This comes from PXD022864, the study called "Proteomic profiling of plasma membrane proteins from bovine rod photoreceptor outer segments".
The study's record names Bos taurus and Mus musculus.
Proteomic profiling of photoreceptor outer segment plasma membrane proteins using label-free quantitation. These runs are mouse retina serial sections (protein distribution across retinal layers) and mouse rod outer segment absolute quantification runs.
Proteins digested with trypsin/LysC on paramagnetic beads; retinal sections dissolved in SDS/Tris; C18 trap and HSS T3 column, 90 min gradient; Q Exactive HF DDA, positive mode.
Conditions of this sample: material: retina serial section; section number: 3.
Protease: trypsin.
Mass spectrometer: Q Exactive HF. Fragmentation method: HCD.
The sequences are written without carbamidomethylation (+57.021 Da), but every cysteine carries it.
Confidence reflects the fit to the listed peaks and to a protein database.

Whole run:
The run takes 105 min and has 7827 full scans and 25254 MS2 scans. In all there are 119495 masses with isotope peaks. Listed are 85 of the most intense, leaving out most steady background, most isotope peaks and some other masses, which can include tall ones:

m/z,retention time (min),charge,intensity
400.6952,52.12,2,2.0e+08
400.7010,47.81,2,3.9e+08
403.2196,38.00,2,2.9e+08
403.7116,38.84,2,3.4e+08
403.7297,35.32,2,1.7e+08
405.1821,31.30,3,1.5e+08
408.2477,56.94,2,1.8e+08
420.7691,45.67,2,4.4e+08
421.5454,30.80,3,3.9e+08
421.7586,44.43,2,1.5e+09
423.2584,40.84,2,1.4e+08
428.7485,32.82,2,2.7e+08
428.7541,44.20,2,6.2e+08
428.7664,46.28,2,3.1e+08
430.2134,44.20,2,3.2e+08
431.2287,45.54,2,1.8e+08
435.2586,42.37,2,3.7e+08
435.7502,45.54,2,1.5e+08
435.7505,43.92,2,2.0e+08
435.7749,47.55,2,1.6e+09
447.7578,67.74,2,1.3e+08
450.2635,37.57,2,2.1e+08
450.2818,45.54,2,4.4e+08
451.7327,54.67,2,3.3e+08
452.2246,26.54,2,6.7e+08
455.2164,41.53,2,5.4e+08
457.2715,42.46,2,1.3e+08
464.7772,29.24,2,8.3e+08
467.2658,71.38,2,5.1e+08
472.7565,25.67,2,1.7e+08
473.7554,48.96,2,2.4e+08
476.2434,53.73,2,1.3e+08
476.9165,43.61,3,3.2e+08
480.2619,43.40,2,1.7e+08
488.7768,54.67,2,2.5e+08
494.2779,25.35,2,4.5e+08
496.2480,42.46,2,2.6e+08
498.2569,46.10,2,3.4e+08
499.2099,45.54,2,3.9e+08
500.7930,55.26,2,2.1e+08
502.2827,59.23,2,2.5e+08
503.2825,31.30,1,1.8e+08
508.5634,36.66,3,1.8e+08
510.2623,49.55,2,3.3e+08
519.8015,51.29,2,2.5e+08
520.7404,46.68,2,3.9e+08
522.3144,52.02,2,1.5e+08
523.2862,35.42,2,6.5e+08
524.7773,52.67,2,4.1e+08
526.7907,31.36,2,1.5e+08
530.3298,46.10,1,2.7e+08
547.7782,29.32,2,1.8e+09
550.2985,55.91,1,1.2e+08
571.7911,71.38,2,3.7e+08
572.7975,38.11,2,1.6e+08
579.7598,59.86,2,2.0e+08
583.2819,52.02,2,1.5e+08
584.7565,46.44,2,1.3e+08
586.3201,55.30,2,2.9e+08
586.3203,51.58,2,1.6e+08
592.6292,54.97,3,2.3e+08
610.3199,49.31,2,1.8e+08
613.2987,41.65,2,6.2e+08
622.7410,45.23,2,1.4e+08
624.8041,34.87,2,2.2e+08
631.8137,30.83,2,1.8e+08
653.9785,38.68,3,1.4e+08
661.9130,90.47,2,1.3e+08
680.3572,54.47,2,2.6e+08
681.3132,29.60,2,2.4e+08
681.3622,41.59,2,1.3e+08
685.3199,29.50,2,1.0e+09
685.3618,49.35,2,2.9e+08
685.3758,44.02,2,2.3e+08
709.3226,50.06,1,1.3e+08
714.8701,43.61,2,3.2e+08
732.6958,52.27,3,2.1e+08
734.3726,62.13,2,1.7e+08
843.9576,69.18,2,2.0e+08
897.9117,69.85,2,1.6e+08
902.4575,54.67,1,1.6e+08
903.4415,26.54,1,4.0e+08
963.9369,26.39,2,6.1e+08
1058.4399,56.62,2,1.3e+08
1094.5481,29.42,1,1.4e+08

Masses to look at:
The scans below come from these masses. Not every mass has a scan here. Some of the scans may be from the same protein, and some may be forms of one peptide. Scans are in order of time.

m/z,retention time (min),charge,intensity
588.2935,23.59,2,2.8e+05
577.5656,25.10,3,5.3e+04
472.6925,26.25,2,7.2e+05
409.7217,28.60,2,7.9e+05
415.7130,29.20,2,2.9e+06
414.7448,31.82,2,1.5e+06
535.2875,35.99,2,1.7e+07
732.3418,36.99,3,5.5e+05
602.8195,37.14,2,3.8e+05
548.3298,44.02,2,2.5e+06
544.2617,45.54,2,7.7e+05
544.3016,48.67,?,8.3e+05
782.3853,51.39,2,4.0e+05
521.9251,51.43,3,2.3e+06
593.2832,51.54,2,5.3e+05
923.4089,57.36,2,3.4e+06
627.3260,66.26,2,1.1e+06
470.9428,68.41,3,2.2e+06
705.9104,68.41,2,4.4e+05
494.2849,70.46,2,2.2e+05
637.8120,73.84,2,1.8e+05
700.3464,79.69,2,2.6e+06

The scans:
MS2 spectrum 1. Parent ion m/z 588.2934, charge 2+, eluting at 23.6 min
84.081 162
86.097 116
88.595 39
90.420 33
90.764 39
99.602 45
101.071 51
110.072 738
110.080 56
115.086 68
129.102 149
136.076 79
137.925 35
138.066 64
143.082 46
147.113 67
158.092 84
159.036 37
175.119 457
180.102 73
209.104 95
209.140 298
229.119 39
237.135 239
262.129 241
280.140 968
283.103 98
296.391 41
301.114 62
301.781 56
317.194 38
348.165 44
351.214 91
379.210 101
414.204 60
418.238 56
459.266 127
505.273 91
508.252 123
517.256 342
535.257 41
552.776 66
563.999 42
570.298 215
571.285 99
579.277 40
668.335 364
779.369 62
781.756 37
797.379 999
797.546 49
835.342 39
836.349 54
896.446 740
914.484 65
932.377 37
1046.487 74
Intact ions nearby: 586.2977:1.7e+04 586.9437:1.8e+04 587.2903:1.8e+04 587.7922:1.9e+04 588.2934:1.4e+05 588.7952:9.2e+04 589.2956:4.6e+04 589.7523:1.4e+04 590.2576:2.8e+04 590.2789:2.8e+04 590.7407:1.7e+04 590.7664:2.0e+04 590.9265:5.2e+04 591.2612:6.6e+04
Peptide call: AAHVEYSTAAR
Match confidence: firm, 99%
Source protein: Elongation factor Tu, mitochondrial (Tufm, Q8BFR5)
Fragment ions:
y7	797.379
b3	280.140
y8	896.446
immonium H	110.072
y1	175.119
y6	668.335
y9++	517.256
internal-HV-CO	209.140
b3-H2O	262.129
internal-HV	237.135
b5	508.252
b4	379.210
internal-AH	209.104
a4	351.214
y5	505.273
y1-NH3	158.092
immonium Y	136.076
a2	115.086
y10++	552.776
y7-H2O	779.369
y4	418.238
b2	143.082
internal-VE	229.119
y3	317.194

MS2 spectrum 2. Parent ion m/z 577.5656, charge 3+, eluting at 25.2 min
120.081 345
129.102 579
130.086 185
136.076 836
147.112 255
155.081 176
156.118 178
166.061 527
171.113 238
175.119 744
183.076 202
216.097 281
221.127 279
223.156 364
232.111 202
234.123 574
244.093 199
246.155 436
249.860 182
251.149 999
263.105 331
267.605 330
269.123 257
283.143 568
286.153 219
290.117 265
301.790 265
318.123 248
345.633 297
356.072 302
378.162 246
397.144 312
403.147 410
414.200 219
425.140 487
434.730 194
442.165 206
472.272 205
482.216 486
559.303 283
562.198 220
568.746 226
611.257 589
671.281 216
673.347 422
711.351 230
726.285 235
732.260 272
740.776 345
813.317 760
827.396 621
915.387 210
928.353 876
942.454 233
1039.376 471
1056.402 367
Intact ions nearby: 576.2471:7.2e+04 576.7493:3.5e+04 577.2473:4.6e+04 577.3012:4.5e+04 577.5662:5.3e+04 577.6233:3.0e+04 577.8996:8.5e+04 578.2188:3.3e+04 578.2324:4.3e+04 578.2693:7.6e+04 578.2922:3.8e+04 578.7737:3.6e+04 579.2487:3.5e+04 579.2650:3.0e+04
Peptide call: LHGDDHQDSDEFCR
Match confidence: firm, 99%
Source protein: FAS-associated factor 2 (Faf2, Q3TDN2)
Fragment ions:
b2	251.149
y7	928.353
y6	813.317
y1	175.119
y4	611.257
internal-HGDD	425.140
y3	482.216
y8-NH3	1039.376
y8	1056.402
a2	223.156
y12++	740.776
immonium F	120.081
y12-NH3++	732.260
y2-NH3	318.123
y5	726.285

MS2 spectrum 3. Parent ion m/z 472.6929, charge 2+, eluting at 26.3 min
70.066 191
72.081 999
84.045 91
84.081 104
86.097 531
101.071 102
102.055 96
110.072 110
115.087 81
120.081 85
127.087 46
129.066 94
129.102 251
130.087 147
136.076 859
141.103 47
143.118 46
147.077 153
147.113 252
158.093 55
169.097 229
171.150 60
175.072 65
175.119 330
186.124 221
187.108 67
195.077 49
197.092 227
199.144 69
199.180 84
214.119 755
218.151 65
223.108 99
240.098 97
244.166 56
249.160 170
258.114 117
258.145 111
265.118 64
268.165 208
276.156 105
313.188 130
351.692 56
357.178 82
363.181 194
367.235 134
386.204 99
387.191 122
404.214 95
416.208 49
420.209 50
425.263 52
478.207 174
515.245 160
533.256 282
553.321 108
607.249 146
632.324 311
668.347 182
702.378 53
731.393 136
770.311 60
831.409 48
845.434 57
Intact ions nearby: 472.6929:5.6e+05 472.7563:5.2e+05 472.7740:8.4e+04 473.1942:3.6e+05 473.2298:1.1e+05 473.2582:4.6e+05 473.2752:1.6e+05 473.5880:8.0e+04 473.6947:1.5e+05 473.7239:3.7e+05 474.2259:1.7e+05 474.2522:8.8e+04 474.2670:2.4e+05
Peptide call: SSYEDMGR
Match confidence: good, 85%
Alternatives: another sequence or form [speculative, 15%]
Source protein: Aconitate hydratase, mitochondrial (Aco2, Q99KI0)
Fragment ions:
immonium Y	136.076
y1	175.119
y3	363.181
y4	478.207
a2	147.077
y5	607.249
immonium E	102.055
immonium E-H2O	84.045
b2	175.072
y6	770.311
y1-NH3	158.093

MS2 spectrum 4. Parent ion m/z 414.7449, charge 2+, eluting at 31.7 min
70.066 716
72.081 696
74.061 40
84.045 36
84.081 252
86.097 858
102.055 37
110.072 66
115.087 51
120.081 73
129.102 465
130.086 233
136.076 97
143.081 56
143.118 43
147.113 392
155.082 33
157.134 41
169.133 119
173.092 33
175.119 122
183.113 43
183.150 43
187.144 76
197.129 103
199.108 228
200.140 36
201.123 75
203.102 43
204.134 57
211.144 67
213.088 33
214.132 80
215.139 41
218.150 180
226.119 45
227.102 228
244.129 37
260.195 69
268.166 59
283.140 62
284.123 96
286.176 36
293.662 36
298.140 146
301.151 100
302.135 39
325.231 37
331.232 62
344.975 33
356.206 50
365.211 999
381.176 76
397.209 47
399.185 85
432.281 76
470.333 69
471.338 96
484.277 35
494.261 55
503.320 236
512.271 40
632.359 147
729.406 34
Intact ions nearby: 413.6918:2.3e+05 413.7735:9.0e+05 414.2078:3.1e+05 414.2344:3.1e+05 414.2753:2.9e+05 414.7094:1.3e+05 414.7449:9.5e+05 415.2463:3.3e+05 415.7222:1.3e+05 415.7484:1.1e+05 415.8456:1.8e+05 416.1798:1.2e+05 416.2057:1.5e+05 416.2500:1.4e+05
Peptide call: VPEATLAK
Match confidence: firm, 99%
Source protein: Soluble lamin-associated protein of 75 kDa (Fam169a, Q5XG69)
Fragment ions:
y7++	365.211
immonium L/I	86.097
immonium P	70.066
immonium V	72.081
y1-H2O	129.102
y1	147.113
immonium K-NH3	84.081
y5	503.320
y1-NH3	130.086
internal-PE-CO	199.108
internal-PE	227.102
y2	218.150
y6	632.359
internal-PEA	298.140
a2	169.133
b2	197.129
internal-EAT-H2O	284.123
internal-PEAT	399.185
y4	432.281
internal-TL-CO	187.144
y2-NH3	201.123
y3	331.232
internal-ATL-H2O	268.166
y7-H2O++	356.206
b4	397.209
internal-TL	215.139
internal-PEATL	512.271
immonium T	74.061
internal-EAT	302.135
immonium E	102.055
y2-H2O	200.140
internal-ATL	286.176
immonium E-H2O	84.045
y7	729.406
internal-AT-H2O	155.082
internal-AT	173.092

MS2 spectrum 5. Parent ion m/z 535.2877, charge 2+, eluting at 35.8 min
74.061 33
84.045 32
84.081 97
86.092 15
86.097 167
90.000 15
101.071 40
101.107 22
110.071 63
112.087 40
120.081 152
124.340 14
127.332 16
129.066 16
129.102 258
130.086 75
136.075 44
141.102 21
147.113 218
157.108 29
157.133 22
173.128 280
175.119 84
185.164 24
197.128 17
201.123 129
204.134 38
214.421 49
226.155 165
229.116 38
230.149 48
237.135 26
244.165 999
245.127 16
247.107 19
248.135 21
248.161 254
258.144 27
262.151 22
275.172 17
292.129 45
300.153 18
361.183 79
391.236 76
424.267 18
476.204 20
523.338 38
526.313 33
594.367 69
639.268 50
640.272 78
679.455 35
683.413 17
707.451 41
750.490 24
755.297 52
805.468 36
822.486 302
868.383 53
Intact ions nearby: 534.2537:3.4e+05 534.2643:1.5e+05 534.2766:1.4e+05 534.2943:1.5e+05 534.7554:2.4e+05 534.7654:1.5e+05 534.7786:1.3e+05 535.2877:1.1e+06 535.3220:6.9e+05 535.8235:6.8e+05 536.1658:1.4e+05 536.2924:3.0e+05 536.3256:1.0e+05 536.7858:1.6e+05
Peptide call: no reliable match

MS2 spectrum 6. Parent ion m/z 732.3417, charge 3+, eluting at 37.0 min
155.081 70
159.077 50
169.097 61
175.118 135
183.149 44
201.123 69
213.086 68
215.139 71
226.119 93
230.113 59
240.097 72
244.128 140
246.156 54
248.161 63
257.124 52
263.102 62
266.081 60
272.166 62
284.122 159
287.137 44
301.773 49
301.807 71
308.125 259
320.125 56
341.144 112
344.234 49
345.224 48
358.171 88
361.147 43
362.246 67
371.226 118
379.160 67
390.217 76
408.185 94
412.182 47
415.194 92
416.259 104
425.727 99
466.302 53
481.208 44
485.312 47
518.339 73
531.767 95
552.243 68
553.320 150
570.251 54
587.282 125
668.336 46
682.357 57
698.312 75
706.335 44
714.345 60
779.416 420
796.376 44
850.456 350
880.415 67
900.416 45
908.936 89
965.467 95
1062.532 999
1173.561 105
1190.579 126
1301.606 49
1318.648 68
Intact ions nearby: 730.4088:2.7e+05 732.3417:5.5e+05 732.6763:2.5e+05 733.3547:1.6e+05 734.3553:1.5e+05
Peptide call: SGYAGPADGTQQPDAPEHAVAR
Match confidence: firm, 99%
Source protein: DNA polymerase subunit gamma-2 (Polg2, Q9QZM2)
Fragment ions:
y10	1062.532
y7	779.416
y8	850.456
b3	308.125
internal-PAD	284.122
y5	553.320
y1	175.118
y11	1190.579
y11-NH3++	587.282
internal-QPD	341.144
y11-NH3	1173.561
y4	416.259
y8++	425.727
y9	965.467
y10++	531.767
internal-QP	226.119
internal-GTQQ	415.194
y18++	908.936
internal-TQQ	358.171
y7++	390.217
internal-GP	155.081
internal-PD	213.086
y12	1318.648
y17++	880.415
b4	379.160
internal-PA	169.097
internal-TQ	230.113
y6	682.357
y2	246.156
internal-PADGTQ	570.251
internal-QQ	257.124
internal-GT	159.077
y12-NH3	1301.606
y3	345.224
internal-QPDA	412.182
y18-NH3++	900.416
internal-GTQ	287.137
y15++	796.376
b4-H2O	361.147

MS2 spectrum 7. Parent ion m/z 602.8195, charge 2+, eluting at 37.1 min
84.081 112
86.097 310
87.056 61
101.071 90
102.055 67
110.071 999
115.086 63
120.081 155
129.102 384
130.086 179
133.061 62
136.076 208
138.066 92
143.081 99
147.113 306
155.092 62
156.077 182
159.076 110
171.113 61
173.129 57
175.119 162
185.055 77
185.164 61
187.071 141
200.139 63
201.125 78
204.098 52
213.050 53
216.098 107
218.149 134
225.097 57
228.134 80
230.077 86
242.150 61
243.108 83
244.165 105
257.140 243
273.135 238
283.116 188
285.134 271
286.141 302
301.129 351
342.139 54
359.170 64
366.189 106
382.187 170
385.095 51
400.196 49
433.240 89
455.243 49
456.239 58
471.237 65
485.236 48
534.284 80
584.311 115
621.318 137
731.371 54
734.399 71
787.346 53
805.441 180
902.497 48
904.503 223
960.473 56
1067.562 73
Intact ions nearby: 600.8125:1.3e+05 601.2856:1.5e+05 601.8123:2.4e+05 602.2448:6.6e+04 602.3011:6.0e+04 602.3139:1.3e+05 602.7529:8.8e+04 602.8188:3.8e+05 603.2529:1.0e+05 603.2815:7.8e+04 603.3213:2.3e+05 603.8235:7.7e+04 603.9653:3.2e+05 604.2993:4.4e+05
Peptide call: H[Oxidation]FVALSTNTAK
Match confidence: tentative, 40%
Alternatives: another sequence or form [tentative, 60%]
Source protein: Glucose-6-phosphate isomerase (Gpi, P06745), if the peptide is right
Fragment ions:
immonium H	110.071
y1-H2O	129.102
b2	301.129
immonium L/I	86.097
y1	147.113
a2	273.135
y9	904.503
b2-H2O	283.116
y8	805.441
y1-NH3	130.086
b3-H2O	382.187
immonium F	120.081
y6	621.318
y2	218.149
b5	584.311
immonium K-NH3	84.081
internal-TN	216.098
y4	433.240
y5	534.284
y2-NH3	201.125
y7	734.399
b4	471.237
y2-H2O	200.139
internal-VA	171.113
immonium N	87.056
b3	400.196
b9-H2O++	485.236

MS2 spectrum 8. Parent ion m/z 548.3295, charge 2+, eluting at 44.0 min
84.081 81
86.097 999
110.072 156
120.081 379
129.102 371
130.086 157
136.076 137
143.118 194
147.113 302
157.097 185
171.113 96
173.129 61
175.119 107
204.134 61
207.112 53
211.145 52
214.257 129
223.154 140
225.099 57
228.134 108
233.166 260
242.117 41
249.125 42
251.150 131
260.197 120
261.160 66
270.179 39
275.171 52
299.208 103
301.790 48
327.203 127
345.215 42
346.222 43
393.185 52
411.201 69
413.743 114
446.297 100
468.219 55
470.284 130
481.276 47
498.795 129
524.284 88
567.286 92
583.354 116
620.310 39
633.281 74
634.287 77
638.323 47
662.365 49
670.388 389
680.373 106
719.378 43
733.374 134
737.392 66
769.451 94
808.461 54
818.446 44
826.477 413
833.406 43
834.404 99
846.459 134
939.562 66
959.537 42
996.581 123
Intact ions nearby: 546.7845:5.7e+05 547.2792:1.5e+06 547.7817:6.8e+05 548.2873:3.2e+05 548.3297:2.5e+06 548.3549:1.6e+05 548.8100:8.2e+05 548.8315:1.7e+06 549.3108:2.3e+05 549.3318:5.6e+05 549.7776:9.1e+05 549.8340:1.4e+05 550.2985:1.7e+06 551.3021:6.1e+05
Peptide call: VGLGVSHSVLK
Match confidence: firm, 99%
Source protein: Cytochrome b-c1 complex subunit 2, mitochondrial (Uqcrc2, Q9DB77)
Fragment ions:
immonium L/I	86.097
y8	826.477
y6	670.388
a2	129.102
y1	147.113
internal-GL-CO	143.118
b2	157.097
y1-NH3	130.086
immonium H	110.072
y9++	470.284
y10++	498.795
b4	327.203
y10	996.581
y2	260.197
y5	583.354
y8++	413.743
internal-GLG	228.134
a4	299.208
y4	446.297
internal-GL	171.113
y7	769.451
immonium K-NH3	84.081
internal-VSHS	411.201
y9	939.562
b8	737.392
internal-SH	225.099
y8-H2O	808.461
b9-H2O	818.446
b8-H2O	719.378
b3	270.179

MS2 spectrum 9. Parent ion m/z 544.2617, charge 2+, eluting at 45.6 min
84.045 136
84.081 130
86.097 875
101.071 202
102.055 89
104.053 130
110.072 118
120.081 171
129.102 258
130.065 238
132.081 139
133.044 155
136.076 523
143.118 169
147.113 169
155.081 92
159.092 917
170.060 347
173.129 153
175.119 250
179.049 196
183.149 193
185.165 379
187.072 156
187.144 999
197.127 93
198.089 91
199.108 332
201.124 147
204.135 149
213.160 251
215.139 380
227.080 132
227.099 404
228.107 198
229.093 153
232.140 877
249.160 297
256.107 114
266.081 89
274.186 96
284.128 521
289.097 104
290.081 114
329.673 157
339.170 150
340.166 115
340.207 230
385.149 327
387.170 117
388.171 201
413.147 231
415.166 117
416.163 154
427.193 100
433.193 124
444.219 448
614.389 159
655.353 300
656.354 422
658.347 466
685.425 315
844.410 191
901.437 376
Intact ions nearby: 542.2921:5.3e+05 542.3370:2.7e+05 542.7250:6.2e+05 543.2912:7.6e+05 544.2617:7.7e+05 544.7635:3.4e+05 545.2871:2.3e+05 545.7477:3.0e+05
Peptide call: WGGELTPDGR
Match confidence: firm, 99%
Source protein: Inositol hexakisphosphate and diphosphoinositol-pentakisphosphate kinase 1 (Ppip5k1, A2ARP1)
Fragment ions:
immonium W	159.092
y2	232.140
immonium L/I	86.097
y6	658.347
y4	444.219
y9	901.437
y1	175.119
y8	844.410
y6++	329.673
immonium E-H2O	84.045
y4-NH3	427.193
immonium E	102.055

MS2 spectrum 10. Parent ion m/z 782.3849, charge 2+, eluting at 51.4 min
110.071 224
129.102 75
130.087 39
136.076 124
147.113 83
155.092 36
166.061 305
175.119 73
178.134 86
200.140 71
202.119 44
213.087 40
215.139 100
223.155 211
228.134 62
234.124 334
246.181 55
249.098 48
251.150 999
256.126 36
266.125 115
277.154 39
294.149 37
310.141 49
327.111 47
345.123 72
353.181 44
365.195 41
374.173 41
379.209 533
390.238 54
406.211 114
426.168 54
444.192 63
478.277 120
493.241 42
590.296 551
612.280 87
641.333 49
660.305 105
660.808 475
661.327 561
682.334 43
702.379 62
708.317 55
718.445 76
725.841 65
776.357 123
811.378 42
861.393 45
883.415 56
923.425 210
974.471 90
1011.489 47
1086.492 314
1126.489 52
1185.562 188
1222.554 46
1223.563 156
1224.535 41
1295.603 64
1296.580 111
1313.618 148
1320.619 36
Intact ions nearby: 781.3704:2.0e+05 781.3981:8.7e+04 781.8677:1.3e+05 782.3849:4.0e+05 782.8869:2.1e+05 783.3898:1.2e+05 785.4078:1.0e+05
Peptide call: LHQVYFDAPSCVK
Match confidence: firm, 99%
Source protein: Synaptophysin (Syp, Q62277)
Fragment ions:
b2	251.150
y6	661.327
y5	590.296
b3	379.209
y9	1086.492
immonium H	110.071
a2	223.155
y8	923.425
y10	1185.562
y11	1313.618
immonium Y	136.076
y7	776.357
b4	478.277
internal-HQ	266.125
y3	406.211
y11-NH3	1296.580
b8	974.471
y1	147.113
y1-H2O	129.102
internal-PSC	345.123
internal-QV-CO	200.140
y12++	725.841
y11-H2O	1295.603
internal-PSCV	444.192
internal-QV	228.134
y2	246.181
internal-YFD	426.168
b5	641.333
internal-PSC-H2O	327.111
y4	493.241
internal-HQV	365.195
y1-NH3	130.087

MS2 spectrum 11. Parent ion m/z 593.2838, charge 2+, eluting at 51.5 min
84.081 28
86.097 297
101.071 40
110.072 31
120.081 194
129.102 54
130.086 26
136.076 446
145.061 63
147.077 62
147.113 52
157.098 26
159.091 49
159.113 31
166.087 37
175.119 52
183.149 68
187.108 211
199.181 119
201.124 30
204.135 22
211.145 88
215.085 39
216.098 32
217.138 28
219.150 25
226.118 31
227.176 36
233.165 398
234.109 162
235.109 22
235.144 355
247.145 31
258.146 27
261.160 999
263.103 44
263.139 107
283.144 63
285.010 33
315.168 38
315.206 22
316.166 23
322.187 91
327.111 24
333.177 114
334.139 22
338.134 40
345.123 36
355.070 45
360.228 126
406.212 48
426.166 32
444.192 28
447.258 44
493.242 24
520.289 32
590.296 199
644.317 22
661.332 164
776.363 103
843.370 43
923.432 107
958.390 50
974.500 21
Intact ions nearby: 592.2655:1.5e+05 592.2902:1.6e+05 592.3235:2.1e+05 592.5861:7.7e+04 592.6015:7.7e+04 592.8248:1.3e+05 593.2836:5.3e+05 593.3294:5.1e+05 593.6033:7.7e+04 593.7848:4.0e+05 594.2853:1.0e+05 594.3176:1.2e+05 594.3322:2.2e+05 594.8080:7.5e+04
Against scan 10, the neutral mass is about 378.20 Da lighter. The peaks in common include that scan's y1, y3, y4, y5, y6, y7 and y8.
Peptide call: VYFDAPSCVK
Match confidence: firm, 99%
Source protein: Synaptophysin (Syp, Q62277)
Fragment ions:
immonium Y	136.076
a2	235.144
y5	590.296
immonium F	120.081
y6	661.332
y8	923.432
b2	263.139
y7	776.363
y1-H2O	129.102
y1	147.113
y3	406.212
internal-PSC	345.123
internal-YFD	426.166
internal-PSCV	444.192
immonium K-NH3	84.081
y1-NH3	130.086
y4	493.242
internal-PSC-H2O	327.111
internal-FDA	334.139
y6-NH3	644.317

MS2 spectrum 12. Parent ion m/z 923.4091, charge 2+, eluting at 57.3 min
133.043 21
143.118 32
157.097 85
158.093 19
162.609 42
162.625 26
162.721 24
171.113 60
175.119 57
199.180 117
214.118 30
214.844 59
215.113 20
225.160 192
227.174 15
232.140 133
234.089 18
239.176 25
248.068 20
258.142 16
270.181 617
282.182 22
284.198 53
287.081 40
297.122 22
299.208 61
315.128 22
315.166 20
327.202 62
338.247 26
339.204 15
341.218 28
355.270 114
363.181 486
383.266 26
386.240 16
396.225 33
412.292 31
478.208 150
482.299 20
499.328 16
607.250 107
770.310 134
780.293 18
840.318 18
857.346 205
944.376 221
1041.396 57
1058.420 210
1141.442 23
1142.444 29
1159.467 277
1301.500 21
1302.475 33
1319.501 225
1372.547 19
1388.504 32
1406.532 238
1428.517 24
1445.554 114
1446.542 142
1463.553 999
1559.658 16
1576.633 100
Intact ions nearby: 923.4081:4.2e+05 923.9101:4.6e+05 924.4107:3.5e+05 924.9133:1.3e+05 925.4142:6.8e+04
Against scan 3, the neutral mass is about 901.43 Da heavier. The peaks in common include scan 3's y1, y3, y4, y5 and y6.
Peptide call: VGLIGSCTNSSYEDMGR
Match confidence: firm, 99%
Source protein: Aconitate hydratase, mitochondrial (Aco2, Q99KI0)
Fragment ions:
y13	1463.553
b3	270.181
y3	363.181
y10	1159.467
y12	1406.532
y11	1319.501
y8	944.376
y9	1058.420
y7	857.346
y4	478.208
y6	770.310
y2	232.140
internal-LI-CO	199.180
y13-H2O	1445.554
a4	355.270
y5	607.250
y14	1576.633
b2	157.097
internal-GL	171.113
y9-NH3	1041.396
y1	175.119
internal-GLI	284.198
y11-NH3	1302.475
internal-GL-CO	143.118
y10-NH3	1142.444
internal-GLIG	341.218
b4	383.266
immonium C(cam)	133.043
internal-SC	248.068
y2-NH3	215.113
y1-NH3	158.093
y7-NH3	840.318
internal-IGS	258.142
internal-LI	227.174

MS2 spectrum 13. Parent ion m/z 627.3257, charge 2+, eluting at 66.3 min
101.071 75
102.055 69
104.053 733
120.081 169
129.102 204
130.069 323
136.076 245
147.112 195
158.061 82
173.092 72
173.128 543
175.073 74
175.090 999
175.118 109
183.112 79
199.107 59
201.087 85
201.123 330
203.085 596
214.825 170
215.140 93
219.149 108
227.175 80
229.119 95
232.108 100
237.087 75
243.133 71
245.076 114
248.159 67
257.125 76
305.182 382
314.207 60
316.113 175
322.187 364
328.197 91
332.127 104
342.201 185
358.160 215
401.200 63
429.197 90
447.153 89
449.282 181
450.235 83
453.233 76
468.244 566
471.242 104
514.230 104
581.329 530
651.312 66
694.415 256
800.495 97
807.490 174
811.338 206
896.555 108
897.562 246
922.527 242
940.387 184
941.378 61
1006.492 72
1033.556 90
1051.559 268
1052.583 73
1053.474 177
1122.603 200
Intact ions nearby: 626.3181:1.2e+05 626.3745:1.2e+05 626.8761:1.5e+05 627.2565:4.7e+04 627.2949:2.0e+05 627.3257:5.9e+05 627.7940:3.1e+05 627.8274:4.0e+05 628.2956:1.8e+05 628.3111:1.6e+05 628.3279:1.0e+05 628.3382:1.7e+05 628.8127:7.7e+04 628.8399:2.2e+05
Peptide call: MAEDLILYGTK
Match confidence: firm, 99%
Source protein: Argininosuccinate lyase (Asl, Q91YI0)
Fragment ions:
a2	175.090
immonium M	104.053
b2	203.085
y4	468.244
y5	581.329
y3	305.182
internal-DL-CO	201.123
y9	1051.559
y6	694.415
immonium Y	136.076
y8	922.527
internal-EDL	358.160
y1-H2O	129.102
y10	1122.603
y1	147.112
internal-DLI	342.201
internal-AED	316.113
y7	807.490
internal-ED	245.076
b3	332.127
internal-EDLI	471.242
internal-DL	229.119
internal-AEDL	429.197
y9-H2O	1033.556
b4	447.153
internal-AE	201.087
y4-H2O	450.235
internal-LI	227.175
internal-AE-CO	173.092
b9	1006.492
immonium E	102.055
y2	248.159

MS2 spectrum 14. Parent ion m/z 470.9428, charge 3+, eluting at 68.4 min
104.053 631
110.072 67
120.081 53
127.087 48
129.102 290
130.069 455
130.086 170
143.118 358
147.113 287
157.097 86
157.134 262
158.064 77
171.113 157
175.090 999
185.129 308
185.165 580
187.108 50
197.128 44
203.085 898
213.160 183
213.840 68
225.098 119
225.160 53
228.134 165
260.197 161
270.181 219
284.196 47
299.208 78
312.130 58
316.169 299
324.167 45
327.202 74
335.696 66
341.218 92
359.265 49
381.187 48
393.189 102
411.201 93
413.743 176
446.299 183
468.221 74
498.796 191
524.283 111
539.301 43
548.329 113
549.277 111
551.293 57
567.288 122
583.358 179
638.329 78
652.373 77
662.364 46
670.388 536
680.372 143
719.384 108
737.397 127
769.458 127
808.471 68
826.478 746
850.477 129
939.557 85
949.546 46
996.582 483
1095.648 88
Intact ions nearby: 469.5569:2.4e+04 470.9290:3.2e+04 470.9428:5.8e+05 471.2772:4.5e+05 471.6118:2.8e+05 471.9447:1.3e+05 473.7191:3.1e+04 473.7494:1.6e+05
Against scan 8, this peptide measures about 315.16 Da heavier. The peaks in common include that scan's y5, y6, y7, y8, y8++, y9, y10 and y10++.
Peptide call: MALVGLGVSHSVLK
Match confidence: firm, 99%
Source protein: Cytochrome b-c1 complex subunit 2, mitochondrial (Uqcrc2, Q9DB77)
Fragment ions:
a2	175.090
b2	203.085
y8	826.478
immonium M	104.053
internal-LV-CO	185.165
y6	670.388
y10	996.582
internal-GL-CO	143.118
internal-AL	185.129
b3	316.169
y1-H2O	129.102
y1	147.113
internal-AL-CO	157.134
internal-LVG	270.181
y10++	498.796
internal-LV	213.160
y4	446.299
y5	583.358
y8++	413.743
y1-NH3	130.086
internal-GLG	228.134
y2	260.197
internal-GL	171.113
y7	769.458
internal-SH	225.098
y11++	548.329
internal-VSHS	411.201
internal-ALVG	341.218
y11	1095.648
internal-VG	157.097
y9	939.557
y6-H2O	652.373
internal-VGLG	327.202
y8-H2O	808.471
immonium H	110.072
y6++	335.696
internal-SHS	312.130
internal-VS	187.108
y3	359.265
internal-GVSH	381.187
internal-ALV	284.196
internal-VSH	324.167

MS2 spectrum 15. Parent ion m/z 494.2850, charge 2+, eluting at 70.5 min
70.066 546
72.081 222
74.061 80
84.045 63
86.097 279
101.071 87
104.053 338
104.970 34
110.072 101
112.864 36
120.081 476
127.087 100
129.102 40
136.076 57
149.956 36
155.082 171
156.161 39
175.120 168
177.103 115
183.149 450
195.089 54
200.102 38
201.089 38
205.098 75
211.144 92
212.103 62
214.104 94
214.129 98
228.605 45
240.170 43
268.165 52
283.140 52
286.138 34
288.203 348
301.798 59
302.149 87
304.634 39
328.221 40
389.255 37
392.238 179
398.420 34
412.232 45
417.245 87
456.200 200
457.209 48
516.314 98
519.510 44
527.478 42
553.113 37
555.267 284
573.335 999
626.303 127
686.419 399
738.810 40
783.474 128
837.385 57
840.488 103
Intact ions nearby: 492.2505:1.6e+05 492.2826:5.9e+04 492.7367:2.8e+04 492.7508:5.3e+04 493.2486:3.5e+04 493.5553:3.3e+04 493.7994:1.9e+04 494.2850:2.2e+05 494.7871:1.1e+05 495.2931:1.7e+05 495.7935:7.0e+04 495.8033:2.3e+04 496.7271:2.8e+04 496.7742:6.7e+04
Peptide call: FGPLGVELR
Match confidence: firm, 99%
Source protein: DNA polymerase subunit gamma-2 (Polg2, Q9QZM2)
Fragment ions:
y5	573.335
immonium P	70.066
immonium F	120.081
internal-PL-CO	183.149
y6	686.419
y2	288.203
immonium L/I	86.097
immonium V	72.081
y7++	392.238
internal-GP	155.082
y1	175.120
y7	783.474
a2	177.103
y8	840.488
internal-GP-CO	127.087
y4	516.314
internal-PL	211.144
b3	302.149
y3	417.245
b2	205.098
immonium E-H2O	84.045
internal-GPL	268.165
y8-NH3++	412.232
internal-GVE	286.138

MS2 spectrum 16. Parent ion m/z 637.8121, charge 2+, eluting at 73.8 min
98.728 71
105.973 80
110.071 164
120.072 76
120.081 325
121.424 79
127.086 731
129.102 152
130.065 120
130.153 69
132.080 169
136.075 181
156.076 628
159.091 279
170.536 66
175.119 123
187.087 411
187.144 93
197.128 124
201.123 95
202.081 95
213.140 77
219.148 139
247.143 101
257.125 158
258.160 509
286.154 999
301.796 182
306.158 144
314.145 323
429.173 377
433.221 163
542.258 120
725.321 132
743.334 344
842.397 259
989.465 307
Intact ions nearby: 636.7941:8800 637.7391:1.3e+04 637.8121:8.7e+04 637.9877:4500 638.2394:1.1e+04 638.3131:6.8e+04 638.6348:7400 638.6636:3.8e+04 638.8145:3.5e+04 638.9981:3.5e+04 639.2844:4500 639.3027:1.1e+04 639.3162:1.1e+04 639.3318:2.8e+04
Peptide call: VWFVSNIDGTH
Match confidence: firm, 99%
Source protein: Glucose-6-phosphate isomerase (Gpi, P06745)
Fragment ions:
b2	286.154
y1	156.076
a2	258.160
y4	429.173
y7	743.334
immonium F	120.081
y3	314.145
y9	989.465
immonium W	159.091
y8	842.397
immonium H	110.071
b3	433.221
y2	257.125
internal-FV-CO	219.148
y7-H2O	725.321
y5	542.258
internal-FV	247.143
internal-SN	202.081

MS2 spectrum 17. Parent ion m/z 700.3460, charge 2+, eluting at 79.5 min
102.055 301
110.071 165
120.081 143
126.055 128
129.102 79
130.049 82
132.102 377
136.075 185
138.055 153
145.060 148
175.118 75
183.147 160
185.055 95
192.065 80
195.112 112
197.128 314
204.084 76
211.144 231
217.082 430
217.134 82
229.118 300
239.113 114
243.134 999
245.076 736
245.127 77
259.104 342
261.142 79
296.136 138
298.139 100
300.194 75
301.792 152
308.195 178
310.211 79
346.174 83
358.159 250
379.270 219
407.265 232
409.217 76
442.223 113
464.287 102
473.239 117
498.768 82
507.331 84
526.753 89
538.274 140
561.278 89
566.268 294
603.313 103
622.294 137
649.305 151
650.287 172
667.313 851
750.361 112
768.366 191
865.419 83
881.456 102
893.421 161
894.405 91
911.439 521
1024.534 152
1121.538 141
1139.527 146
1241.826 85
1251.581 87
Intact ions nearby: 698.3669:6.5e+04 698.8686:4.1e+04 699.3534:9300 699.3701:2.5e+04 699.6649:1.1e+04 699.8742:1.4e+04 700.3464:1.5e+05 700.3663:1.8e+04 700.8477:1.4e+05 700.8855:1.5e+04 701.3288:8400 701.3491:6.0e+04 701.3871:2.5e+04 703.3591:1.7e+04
Peptide call: SGNLGHTPFLDEL
Match confidence: firm, 99%
Source protein: Cytochrome b-c1 complex subunit 2, mitochondrial (Uqcrc2, Q9DB77)
Fragment ions:
y2-H2O	243.134
b7	667.313
internal-DE	245.076
b9	911.439
internal-DE-CO	217.082
y1	132.102
b3	259.104
immonium E	102.055
internal-LD	229.118
b6	566.268
y3-H2O	358.159
b7-NH3	650.287
immonium H	110.071
b9-H2O	893.421
b10	1024.534
b7-H2O	649.305
b2	145.060
immonium F	120.081
b11-H2O	1121.538
a6	538.274
internal-GHT	296.136
internal-PFLD	473.239
internal-HT	239.113
b9-NH3	894.405
b11-H2O++	561.278
b12-NH3	1251.581
internal-TPF	346.174
internal-PF-CO	217.134
y2	261.142
internal-PF	245.127
internal-LGHT	409.217

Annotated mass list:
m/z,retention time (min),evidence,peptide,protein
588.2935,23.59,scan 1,AAHVEYSTAAR,Tufm
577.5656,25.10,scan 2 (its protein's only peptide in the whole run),LHGDDHQDSDEFCR,Faf2 (rests on one peptide)
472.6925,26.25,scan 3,SSYEDMGR,Aco2
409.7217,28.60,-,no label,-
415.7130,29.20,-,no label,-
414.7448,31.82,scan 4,VPEATLAK,Fam169a
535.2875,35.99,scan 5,no label,-
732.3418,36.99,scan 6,SGYAGPADGTQQPDAPEHAVAR,Polg2
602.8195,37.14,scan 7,H[Oxidation]FVALSTNTAK (only a guess),"Gpi, if the peptide is right"
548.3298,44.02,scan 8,VGLGVSHSVLK,Uqcrc2
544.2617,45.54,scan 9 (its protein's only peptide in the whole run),WGGELTPDGR,Ppip5k1 (rests on one peptide)
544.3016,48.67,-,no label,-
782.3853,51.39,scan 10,LHQVYFDAPSCVK,Syp
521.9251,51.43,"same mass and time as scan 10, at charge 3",LHQVYFDAPSCVK,Syp
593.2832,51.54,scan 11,VYFDAPSCVK,Syp
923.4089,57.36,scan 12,VGLIGSCTNSSYEDMGR,Aco2
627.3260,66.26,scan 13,MAEDLILYGTK,Asl
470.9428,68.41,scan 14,MALVGLGVSHSVLK,Uqcrc2
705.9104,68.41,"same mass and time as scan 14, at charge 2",MALVGLGVSHSVLK,Uqcrc2
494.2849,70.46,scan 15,FGPLGVELR,Polg2
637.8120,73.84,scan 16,VWFVSNIDGTH,Gpi
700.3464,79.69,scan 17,SGNLGHTPFLDEL,Uqcrc2

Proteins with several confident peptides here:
- Scans 3 and 12: 2 peptides of Aconitate hydratase, mitochondrial (Aco2, Q99KI0). These scans cover residues 379-395 of its 780 residues.
- Scans 6 and 15: 2 peptides of DNA polymerase subunit gamma-2 (Polg2, Q9QZM2). These scans cover residues 19-40 and 73-81 of its 459 residues.
- Scans 8, 14 and 17: 3 peptides of Cytochrome b-c1 complex subunit 2, mitochondrial (Uqcrc2, Q9DB77). These scans cover residues 218-231 and 441-453 of its 453 residues.
- Scans 10 and 11: 2 peptides of Synaptophysin (Syp, Q62277). These scans cover residues 77-89 of its 314 residues.